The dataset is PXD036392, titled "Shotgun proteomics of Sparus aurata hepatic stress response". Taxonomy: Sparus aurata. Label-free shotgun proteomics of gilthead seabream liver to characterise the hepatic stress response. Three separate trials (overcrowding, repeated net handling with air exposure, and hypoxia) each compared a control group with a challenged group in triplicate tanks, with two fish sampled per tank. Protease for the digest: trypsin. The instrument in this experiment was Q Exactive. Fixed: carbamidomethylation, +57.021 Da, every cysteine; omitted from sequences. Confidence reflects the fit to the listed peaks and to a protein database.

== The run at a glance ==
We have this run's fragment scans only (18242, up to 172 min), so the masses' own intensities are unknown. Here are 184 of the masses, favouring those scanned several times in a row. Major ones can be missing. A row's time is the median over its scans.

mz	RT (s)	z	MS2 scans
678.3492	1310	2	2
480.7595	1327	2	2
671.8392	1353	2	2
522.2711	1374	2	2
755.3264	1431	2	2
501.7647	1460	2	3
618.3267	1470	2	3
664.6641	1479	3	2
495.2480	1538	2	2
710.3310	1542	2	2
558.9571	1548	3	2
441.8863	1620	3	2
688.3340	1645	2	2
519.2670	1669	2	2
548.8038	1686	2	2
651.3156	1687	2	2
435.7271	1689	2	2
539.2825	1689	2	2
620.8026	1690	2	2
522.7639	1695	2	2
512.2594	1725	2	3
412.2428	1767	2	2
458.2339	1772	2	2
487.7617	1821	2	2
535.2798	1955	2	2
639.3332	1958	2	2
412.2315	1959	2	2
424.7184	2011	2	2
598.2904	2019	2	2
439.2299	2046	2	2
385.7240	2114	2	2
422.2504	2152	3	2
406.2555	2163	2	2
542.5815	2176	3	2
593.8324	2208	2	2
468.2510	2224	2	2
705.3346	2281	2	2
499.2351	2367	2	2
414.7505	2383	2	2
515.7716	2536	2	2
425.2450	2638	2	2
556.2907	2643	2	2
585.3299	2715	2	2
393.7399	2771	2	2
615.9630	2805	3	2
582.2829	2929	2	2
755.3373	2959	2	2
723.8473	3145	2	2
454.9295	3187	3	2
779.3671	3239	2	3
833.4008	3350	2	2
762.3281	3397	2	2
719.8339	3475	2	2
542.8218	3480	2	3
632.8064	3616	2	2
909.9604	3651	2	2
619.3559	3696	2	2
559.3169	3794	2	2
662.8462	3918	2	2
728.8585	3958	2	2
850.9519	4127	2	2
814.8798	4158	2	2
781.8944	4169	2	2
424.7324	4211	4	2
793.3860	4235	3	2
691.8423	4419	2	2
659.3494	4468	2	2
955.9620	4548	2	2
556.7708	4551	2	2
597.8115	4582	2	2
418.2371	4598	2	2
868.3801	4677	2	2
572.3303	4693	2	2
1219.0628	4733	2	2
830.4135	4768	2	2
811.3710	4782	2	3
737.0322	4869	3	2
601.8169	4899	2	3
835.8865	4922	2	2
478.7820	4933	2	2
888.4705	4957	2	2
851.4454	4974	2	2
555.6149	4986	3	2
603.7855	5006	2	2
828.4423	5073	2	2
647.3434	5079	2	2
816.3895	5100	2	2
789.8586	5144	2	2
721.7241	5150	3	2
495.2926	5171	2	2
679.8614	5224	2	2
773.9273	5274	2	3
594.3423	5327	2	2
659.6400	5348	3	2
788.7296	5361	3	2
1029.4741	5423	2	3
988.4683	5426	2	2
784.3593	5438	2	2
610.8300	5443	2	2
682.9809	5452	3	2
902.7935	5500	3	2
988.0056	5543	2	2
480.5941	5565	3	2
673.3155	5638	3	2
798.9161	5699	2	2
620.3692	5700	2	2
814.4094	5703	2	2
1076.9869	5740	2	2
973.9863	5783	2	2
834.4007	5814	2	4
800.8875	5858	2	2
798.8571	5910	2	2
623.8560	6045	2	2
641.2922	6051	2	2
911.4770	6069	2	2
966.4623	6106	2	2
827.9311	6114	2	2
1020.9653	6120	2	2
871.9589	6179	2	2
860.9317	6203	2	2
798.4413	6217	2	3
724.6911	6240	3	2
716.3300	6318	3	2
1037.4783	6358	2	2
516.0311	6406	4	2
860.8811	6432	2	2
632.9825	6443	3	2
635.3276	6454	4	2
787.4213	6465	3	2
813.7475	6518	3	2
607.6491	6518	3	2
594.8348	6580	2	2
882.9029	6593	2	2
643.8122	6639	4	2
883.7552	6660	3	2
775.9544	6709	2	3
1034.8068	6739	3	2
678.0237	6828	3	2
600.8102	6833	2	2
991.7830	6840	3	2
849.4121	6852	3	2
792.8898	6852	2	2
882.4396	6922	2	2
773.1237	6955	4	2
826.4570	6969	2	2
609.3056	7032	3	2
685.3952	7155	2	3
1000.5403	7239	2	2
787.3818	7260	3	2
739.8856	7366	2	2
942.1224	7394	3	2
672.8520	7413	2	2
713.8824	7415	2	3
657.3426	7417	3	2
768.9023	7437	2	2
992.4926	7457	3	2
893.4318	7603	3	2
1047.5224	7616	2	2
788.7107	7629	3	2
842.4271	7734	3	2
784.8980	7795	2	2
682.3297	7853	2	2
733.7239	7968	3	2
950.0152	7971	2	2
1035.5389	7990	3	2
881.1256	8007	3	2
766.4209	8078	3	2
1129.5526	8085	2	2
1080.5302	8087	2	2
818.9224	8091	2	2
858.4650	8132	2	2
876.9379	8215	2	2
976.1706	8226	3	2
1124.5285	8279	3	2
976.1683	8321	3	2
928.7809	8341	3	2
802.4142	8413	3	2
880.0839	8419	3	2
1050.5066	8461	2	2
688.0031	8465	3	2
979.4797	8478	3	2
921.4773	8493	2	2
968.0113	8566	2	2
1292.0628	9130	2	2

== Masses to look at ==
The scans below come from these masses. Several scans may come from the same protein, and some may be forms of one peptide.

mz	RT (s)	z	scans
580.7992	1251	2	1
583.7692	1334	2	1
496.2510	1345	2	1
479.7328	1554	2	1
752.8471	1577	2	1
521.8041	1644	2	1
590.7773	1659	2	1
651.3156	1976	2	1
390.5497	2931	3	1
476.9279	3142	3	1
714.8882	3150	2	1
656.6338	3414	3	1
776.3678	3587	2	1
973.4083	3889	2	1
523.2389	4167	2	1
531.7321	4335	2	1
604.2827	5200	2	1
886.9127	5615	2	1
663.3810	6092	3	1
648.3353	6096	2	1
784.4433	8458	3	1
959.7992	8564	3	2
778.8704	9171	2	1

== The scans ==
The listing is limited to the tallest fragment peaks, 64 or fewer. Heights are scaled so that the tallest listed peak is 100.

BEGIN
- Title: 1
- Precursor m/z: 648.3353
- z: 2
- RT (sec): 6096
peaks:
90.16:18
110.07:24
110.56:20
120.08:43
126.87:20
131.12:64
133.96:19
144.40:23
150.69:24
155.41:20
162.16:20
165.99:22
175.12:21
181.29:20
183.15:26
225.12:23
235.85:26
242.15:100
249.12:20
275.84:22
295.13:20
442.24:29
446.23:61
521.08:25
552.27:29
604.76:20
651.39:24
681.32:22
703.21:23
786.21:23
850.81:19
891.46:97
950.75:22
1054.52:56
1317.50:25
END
Best candidate: LQYPLEEFTR (99%)
Fragment assignments: 120.08 imm(F), 175.12 y1, 225.12 b2-17, 242.15 b2, 249.12 internal-FT, 446.23 y7^2+, 552.27 y4, 681.32 y5, 891.46 y7, 1054.52 y8

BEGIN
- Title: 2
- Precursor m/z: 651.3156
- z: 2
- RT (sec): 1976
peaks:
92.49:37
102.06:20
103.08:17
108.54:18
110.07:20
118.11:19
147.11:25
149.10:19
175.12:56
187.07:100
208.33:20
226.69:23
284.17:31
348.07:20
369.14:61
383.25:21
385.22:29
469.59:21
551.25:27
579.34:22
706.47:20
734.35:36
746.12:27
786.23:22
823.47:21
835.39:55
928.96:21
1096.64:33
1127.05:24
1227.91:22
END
Best candidate: unassigned

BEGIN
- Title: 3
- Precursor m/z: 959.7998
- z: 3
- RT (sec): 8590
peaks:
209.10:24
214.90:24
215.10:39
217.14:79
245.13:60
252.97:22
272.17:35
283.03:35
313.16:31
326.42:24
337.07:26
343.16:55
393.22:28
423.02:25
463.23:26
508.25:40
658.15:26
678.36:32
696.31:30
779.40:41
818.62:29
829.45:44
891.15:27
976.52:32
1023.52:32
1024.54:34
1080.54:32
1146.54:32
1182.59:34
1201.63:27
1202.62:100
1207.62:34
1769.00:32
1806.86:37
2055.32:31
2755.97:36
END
Best candidate: LMLNDFLSHPSPNTETGPFTGLDAFR (90%)
Fragment assignments: 217.14 a2, 245.13 b2, 343.16 internal-LND, 393.22 y3, 508.25 y4, 678.36 y6, 779.40 y7, 1023.52 y9, 1080.54 y10, 1806.86 y17

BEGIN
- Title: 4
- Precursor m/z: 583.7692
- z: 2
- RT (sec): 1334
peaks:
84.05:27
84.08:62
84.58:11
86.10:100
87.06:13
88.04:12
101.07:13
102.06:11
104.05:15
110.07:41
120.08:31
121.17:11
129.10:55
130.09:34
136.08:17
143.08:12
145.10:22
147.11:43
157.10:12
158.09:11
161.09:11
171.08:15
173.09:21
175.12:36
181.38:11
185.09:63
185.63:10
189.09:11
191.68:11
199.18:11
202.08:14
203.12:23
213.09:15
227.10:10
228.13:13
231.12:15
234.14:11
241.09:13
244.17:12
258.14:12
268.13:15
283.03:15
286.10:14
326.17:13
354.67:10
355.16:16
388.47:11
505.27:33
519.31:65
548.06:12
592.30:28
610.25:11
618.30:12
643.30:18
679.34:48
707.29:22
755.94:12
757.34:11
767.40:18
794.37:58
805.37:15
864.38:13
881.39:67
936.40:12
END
Best candidate: (ac)-AATSDSSGSSVR (99%)
Fragment assignments: 88.04 imm(D), 157.10 a2, 158.09 y1-17, 175.12 y1, 185.09 b2, 258.14 a3, 268.13 b3-18, 355.16 b4-18, 505.27 y5, 592.30 y6, 679.34 y7, 794.37 y8, 864.38 y9-17, 881.39 y9

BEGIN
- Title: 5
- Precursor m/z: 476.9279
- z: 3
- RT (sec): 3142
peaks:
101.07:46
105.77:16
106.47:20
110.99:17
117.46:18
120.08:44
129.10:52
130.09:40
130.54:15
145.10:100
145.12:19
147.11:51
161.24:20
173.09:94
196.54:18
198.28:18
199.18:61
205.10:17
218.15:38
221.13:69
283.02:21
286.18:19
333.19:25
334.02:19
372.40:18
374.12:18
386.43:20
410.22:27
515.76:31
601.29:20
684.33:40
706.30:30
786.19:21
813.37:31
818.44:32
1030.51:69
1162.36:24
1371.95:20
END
Best candidate: TALLPDSRLDEAK (99%)
Fragment assignments: 129.10 y1-18, 130.09 y1-17, 145.10 a2, 147.11 y1, 173.09 b2, 218.15 y2, 286.18 b3, 515.76 y9^2+, 684.33 internal-PDSRLD, 818.44 y7, 1030.51 y9

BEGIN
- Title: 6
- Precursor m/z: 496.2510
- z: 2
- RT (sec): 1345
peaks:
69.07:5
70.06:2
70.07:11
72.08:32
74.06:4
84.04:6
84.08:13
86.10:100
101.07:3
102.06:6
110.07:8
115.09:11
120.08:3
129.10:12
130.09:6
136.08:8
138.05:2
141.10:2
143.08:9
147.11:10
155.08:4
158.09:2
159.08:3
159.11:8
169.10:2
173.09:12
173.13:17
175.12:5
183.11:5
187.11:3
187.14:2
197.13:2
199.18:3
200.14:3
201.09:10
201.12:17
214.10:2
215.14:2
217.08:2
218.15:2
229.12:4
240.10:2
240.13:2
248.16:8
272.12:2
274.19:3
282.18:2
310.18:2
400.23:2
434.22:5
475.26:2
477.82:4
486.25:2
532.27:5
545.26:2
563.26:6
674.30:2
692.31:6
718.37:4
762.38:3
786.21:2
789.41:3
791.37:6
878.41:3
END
Best candidate: ISVEEGETK (99%)
Fragment assignments: 72.08 imm(V), 74.06 imm(T), 84.04 imm(E-18), 84.08 imm(K-17), 86.10 imm(L/I), 102.06 imm(E), 129.10 y1-18, 130.09 y1-17, 147.11 y1, 159.11 internal-SV-28, 169.10 internal-SV-18, 173.13 a2, 183.11 b2-18, 187.11 internal-SV, 201.12 b2, 229.12 internal-VE, 248.16 y2, 282.18 b3-18, 434.22 y4, 545.26 y5-18, 563.26 y5, 674.30 y6-18, 692.31 y6, 791.37 y7, 878.41 y8

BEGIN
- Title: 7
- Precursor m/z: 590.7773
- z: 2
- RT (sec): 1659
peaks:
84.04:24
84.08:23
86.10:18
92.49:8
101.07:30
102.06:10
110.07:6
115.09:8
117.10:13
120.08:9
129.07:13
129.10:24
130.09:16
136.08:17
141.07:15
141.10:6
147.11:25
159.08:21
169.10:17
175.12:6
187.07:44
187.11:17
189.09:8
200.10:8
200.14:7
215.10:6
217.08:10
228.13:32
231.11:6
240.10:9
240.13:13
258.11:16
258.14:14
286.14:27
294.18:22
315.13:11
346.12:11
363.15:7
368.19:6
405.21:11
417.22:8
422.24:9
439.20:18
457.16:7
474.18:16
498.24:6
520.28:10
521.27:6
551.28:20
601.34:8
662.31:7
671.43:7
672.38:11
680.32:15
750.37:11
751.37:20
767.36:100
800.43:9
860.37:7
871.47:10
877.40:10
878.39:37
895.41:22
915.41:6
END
Best candidate: ADVQSEEQFK (99%)
Fragment assignments: 84.04 imm(E-18), 84.08 imm(K-17), 101.07 imm(Q), 102.06 imm(E), 120.08 imm(F), 129.10 y1-18, 130.09 y1-17, 147.11 y1, 159.08 a2, 187.07 b2, 187.11 internal-DV-28, 189.09 internal-SE-28, 200.14 internal-VQ-28, 215.10 internal-DV, 217.08 internal-SE, 228.13 internal-VQ, 240.10 internal-EQ-18, 258.11 internal-EQ, 258.14 a3, 286.14 b3, 294.18 y2, 346.12 internal-SEE, 405.21 y3-17, 422.24 y3, 439.20 y7-18^2+, 474.18 internal-QSEE, 551.28 y4, 662.31 y5-18, 680.32 y5, 767.36 y6, 877.40 y7-18, 878.39 y7-17, 895.41 y7

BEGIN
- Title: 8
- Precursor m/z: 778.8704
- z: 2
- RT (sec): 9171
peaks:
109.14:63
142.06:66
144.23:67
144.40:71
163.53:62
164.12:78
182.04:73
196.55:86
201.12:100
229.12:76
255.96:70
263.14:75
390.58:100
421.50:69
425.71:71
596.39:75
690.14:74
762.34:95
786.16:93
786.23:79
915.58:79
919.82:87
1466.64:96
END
Best candidate: DITMATFIDQASLM (60%) / other (40%)
Fragment assignments: 201.12 a2, 229.12 b2, 263.14 y2, 762.34 b7-18

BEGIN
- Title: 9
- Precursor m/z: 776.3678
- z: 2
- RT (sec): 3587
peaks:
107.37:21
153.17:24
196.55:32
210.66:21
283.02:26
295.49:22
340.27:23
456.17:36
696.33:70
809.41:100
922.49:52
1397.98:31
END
Best candidate: SSPDDQILYQTER (90%)
Fragment assignments: 456.17 internal-PDDQ, 696.33 y5, 809.41 y6, 922.49 y7

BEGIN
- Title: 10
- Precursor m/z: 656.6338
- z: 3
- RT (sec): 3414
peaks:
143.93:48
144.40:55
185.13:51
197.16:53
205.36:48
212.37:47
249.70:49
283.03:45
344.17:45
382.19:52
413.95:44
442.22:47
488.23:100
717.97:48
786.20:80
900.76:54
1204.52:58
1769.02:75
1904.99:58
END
Best candidate: LAQQWHPDNFQDPDEK (60%) / other (40%)
Fragment assignments: 185.13 b2, 488.23 y4, 1204.52 y10

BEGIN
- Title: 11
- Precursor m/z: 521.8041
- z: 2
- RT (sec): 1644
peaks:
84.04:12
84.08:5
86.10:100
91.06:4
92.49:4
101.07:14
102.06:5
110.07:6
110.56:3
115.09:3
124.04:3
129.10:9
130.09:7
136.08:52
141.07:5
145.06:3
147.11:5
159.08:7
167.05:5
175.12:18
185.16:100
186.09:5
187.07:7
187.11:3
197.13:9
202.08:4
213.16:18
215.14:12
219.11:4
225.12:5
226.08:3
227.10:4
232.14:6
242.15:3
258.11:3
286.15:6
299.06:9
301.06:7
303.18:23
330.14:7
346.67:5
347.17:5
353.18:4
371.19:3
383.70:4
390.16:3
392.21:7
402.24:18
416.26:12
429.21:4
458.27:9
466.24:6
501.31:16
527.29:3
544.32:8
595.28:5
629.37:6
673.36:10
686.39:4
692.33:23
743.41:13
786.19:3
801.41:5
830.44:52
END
Best candidate: LVSGGQVVAGR (99%)
Fragment assignments: 84.04 imm(Q-17), 86.10 imm(L/I), 101.07 imm(Q), 145.06 internal-SG, 175.12 y1, 185.16 a2, 186.09 internal-GQ, 187.11 internal-VS, 202.08 internal-SGG, 213.16 b2, 232.14 y2, 286.15 y3-17, 303.18 y3, 330.14 internal-SGGQ, 402.24 y4, 501.31 y5, 629.37 y6, 686.39 y7, 743.41 y8, 830.44 y9

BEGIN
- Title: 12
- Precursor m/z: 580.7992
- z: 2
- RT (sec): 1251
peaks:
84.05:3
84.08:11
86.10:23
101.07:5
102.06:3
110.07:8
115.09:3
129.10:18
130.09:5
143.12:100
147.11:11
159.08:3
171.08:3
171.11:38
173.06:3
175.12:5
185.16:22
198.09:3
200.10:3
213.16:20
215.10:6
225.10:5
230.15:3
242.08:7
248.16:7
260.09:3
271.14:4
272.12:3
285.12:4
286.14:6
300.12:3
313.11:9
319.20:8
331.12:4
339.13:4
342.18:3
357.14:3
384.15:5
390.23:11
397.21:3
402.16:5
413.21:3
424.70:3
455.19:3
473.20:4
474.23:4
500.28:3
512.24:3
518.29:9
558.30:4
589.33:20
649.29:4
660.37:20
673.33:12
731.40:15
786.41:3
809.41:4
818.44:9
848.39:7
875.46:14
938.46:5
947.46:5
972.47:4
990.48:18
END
Best candidate: AVN(deam)GSAAAQAATK (99%)
Fragment assignments: 84.05 imm(Q-17), 84.08 imm(K-17), 101.07 imm(Q), 129.10 y1-18, 130.09 y1-17, 143.12 a2, 147.11 y1, 159.08 internal-SA, 171.11 b2, 173.06 internal-N(deam)G, 200.10 internal-AQ, 215.10 internal-VN(deam), 230.15 y2-18, 242.08 internal-N(deam)GS-18, 248.16 y2, 260.09 internal-N(deam)GS, 271.14 internal-AAQ, 272.12 internal-VN(deam)G, 286.14 b3, 319.20 y3, 331.12 internal-N(deam)GSA, 342.18 internal-AAAQ, 390.23 y4, 500.28 y5-18, 518.29 y5, 589.33 y6, 660.37 y7, 731.40 y8, 818.44 y9, 875.46 y10, 972.47 y11-18, 990.48 y11

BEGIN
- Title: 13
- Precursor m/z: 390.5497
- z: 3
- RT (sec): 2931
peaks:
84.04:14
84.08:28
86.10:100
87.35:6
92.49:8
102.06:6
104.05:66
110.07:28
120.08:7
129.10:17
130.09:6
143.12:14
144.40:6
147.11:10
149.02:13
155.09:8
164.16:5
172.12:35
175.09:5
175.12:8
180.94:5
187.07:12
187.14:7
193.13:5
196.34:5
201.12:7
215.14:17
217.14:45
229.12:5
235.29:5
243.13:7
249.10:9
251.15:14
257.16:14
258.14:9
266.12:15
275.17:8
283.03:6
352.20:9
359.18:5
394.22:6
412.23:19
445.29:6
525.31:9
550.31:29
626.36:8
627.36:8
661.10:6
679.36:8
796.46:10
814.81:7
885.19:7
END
Best candidate: MLEGLTLHQK (99%)
Fragment assignments: 84.04 imm(E-18), 84.08 imm(K-17), 86.10 imm(L/I), 102.06 imm(E), 104.05 imm(M), 110.07 imm(H), 129.10 y1-18, 130.09 y1-17, 147.11 y1, 187.07 internal-EG, 187.14 internal-LT-28, 215.14 internal-LT, 217.14 a2, 243.13 internal-LE, 251.15 internal-LH, 257.16 y2-18, 258.14 y2-17, 266.12 internal-HQ, 275.17 y2, 352.20 internal-TLH, 394.22 y3-18, 412.23 y3, 525.31 y4, 626.36 y5, 796.46 y7

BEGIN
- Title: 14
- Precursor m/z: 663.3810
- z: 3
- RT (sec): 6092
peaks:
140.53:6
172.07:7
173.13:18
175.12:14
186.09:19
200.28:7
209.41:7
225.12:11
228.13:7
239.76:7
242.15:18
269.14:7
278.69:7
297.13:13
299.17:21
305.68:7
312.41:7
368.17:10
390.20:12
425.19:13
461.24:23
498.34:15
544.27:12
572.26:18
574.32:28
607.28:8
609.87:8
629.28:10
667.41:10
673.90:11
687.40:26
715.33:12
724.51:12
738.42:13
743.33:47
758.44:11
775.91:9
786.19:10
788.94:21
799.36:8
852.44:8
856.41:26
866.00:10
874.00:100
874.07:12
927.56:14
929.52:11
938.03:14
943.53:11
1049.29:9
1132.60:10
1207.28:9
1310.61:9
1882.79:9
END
Best candidate: IQGLTEEERAHLLPLLR (99%)
Fragment assignments: 175.12 y1, 225.12 b2-17, 242.15 b2, 299.17 b3, 498.34 y4, 673.90 y11^2+, 724.51 y6, 738.42 y12^2+, 788.94 y13^2+, 874.00 y15^2+, 929.52 y16-17^2+, 938.03 y16^2+

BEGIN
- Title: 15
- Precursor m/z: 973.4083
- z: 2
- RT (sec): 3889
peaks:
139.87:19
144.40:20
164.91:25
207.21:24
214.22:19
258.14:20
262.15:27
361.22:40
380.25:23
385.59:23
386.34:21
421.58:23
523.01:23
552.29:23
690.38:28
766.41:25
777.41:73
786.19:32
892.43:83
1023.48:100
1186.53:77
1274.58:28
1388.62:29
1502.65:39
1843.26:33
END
Best candidate: ADQEDNSYMDSSEIVSR (99%)
Fragment assignments: 262.15 y2, 361.22 y3, 690.38 y6, 777.41 y7, 892.43 y8, 1023.48 y9, 1186.53 y10, 1502.65 y13

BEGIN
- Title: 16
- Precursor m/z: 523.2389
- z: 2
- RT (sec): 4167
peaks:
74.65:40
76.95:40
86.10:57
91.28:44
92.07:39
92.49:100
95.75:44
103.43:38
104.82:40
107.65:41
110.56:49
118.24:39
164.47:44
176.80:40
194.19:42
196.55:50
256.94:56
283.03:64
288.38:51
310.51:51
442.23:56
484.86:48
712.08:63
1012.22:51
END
Best candidate: no reliable match

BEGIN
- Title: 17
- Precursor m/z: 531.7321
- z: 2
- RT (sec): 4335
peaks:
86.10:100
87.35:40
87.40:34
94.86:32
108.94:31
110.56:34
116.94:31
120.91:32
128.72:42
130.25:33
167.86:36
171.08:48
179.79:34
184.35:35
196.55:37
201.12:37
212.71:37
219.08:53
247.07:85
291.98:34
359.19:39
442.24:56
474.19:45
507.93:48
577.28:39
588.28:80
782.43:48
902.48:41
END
Best candidate: DMDIYSYR (90%)
Fragment assignments: 86.10 imm(L/I), 219.08 a2, 247.07 b2, 588.28 y4

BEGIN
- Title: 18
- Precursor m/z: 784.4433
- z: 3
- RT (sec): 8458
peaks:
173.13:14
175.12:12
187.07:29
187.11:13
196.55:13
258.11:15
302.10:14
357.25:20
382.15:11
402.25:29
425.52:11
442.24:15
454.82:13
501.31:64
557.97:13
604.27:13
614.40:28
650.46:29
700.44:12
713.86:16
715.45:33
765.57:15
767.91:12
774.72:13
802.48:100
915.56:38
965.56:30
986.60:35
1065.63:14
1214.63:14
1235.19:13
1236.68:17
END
Best candidate: KPLVIVAEDVDGEALSTLVLNR (99%)
Fragment assignments: 175.12 y1, 187.07 internal-GE, 258.11 internal-GEA, 302.10 internal-DGE, 402.25 y3, 501.31 y4, 614.40 y5, 650.46 b6, 715.45 y6, 802.48 y7, 915.56 y8, 965.56 b9, 986.60 y9, 1236.68 b12

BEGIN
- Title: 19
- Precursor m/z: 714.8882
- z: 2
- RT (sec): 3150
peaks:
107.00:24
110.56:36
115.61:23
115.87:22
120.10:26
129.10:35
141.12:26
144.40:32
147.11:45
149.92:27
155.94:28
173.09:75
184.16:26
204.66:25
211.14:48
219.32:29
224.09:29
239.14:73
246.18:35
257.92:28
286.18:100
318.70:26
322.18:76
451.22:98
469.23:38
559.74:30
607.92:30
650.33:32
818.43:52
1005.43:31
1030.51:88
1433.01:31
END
Same neutral mass as scan 5, at another charge and at about the same time. The peaks in common include scan 5's b2, b3, y1, y7 and y9.
Best candidate: TALLPDSRLDEAK (90%)
Fragment assignments: 129.10 y1-18, 147.11 y1, 173.09 b2, 286.18 b3, 818.43 y7, 1030.51 y9

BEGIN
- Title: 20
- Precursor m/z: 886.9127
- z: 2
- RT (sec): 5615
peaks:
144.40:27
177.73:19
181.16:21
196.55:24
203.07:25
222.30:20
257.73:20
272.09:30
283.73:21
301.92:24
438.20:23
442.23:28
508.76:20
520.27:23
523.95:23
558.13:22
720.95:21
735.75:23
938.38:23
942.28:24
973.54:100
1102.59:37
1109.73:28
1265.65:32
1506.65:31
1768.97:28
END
Best candidate: SDSSMYEPVNFQLQK (90%)
Fragment assignments: 203.07 b2, 272.09 b3-18, 973.54 y8, 1102.59 y9, 1265.65 y10

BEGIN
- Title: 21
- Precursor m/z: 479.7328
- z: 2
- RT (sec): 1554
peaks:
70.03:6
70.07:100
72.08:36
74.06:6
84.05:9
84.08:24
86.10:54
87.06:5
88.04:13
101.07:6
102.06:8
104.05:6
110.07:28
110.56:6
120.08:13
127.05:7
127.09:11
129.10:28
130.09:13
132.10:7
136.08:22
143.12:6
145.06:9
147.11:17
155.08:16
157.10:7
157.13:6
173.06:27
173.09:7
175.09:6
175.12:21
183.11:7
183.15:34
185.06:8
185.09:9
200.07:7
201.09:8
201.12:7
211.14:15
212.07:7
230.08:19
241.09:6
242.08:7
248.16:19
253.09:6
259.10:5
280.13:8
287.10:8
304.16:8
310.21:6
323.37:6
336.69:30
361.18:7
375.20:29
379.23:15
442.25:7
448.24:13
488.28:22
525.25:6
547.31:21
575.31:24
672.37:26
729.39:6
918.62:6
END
Best candidate: DGGGPSLAER (99%)
Fragment assignments: 70.07 imm(P), 84.05 imm(E-18), 86.10 imm(L/I), 88.04 a1, 102.06 imm(E), 127.09 internal-GP-28, 145.06 a2, 155.08 internal-GP, 157.10 internal-PS-28, 173.06 b2, 173.09 internal-AE-28, 175.12 y1, 183.11 internal-SL-18, 185.09 internal-PS, 201.09 internal-AE, 201.12 internal-SL, 212.07 b3-18, 230.08 b3, 259.10 a4, 287.10 b4, 304.16 y2, 336.69 y6^2+, 375.20 y3, 488.28 y4, 575.31 y5, 672.37 y6, 729.39 y7

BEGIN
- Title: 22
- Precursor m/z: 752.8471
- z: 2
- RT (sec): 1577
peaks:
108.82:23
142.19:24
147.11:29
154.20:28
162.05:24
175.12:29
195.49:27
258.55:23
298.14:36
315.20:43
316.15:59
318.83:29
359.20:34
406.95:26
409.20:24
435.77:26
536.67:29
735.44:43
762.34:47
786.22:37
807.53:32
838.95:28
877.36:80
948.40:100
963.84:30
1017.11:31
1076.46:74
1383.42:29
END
Best candidate: ISDLQADNEESQR (99%)
Fragment assignments: 175.12 y1, 298.14 b3-18, 316.15 b3, 762.34 y6, 877.36 y7, 948.40 y8, 1076.46 y9

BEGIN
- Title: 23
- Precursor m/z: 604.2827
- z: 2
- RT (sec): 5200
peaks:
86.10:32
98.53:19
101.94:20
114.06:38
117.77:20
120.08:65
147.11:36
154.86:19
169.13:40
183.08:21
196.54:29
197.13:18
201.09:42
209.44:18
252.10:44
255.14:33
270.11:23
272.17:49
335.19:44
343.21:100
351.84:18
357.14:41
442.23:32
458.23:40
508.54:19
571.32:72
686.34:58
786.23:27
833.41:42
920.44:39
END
Best candidate: (ac)-ASSSFDIDAPR (99%)
Fragment assignments: 86.10 imm(L/I), 114.06 b1, 120.08 imm(F), 183.08 b2-18, 201.09 b2, 255.14 y2-17, 270.11 b3-18, 272.17 y2, 343.21 y3, 357.14 b4-18, 458.23 y4, 571.32 y5, 686.34 y6, 833.41 y7, 920.44 y8

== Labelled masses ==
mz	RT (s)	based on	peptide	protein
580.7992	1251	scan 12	AVN(deam)GSAAAQAATK	SF3B1
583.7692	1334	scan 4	(ac)-AATSDSSGSSVR	LMF1
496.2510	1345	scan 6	ISVEEGETK	FBL
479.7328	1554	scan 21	DGGGPSLAER	MLEC
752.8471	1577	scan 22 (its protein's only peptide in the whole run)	ISDLQADNEESQR	MYO18A (rests on one peptide)
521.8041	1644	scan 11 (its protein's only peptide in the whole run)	LVSGGQVVAGR	APMAP (rests on one peptide)
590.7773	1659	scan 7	ADVQSEEQFK	15-hydroxyprostaglandin dehydrogenase [NAD(+)] (A0A671YDM0)
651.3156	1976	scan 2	no label	-
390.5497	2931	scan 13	MLEGLTLHQK	a variant or close relative of Glutathione S-transferase rho (A0A671U158)
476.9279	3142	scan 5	TALLPDSRLDEAK	SFXN2
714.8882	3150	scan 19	TALLPDSRLDEAK	SFXN2
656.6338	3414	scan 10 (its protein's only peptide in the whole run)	LAQQWHPDNFQDPDEK (uncertain)	dnajc3a, if the peptide is right (rests on one peptide)
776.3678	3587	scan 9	SSPDDQILYQTER	MLEC
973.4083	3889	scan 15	ADQEDNSYMDSSEIVSR	Complement C3-like (A0A671YR33)
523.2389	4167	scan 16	no label	-
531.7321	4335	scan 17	DMDIYSYR	ALDH6A1
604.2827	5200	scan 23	(ac)-ASSSFDIDAPR	SFXN2
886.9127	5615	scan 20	SDSSMYEPVNFQLQK	NACHT, LRR and PYD domains-containing protein 5-like (A0A671TNV9)
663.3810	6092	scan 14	IQGLTEEERAHLLPLLR	PCBD1
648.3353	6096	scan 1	LQYPLEEFTR	ABAT
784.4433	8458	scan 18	KPLVIVAEDVDGEALSTLVLNR	HSPD1
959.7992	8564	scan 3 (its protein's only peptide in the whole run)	LMLNDFLSHPSPNTETGPFTGLDAFR	HMGCS1 (rests on one peptide)
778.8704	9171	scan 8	DITMATFIDQASLM (uncertain)	PCBD1, if the peptide is right

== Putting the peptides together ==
- Scans 5, 19 and 23: 2 peptides of Sidoreflexin (SFXN2, A0A671XAI1). These scans cover residues 2-12 and 33-45 of its 316 residues.
- Scans 9 and 21: 2 peptides of Malectin (MLEC, A0A671X893). These scans cover residues 27-36 and 80-92 of its 286 residues.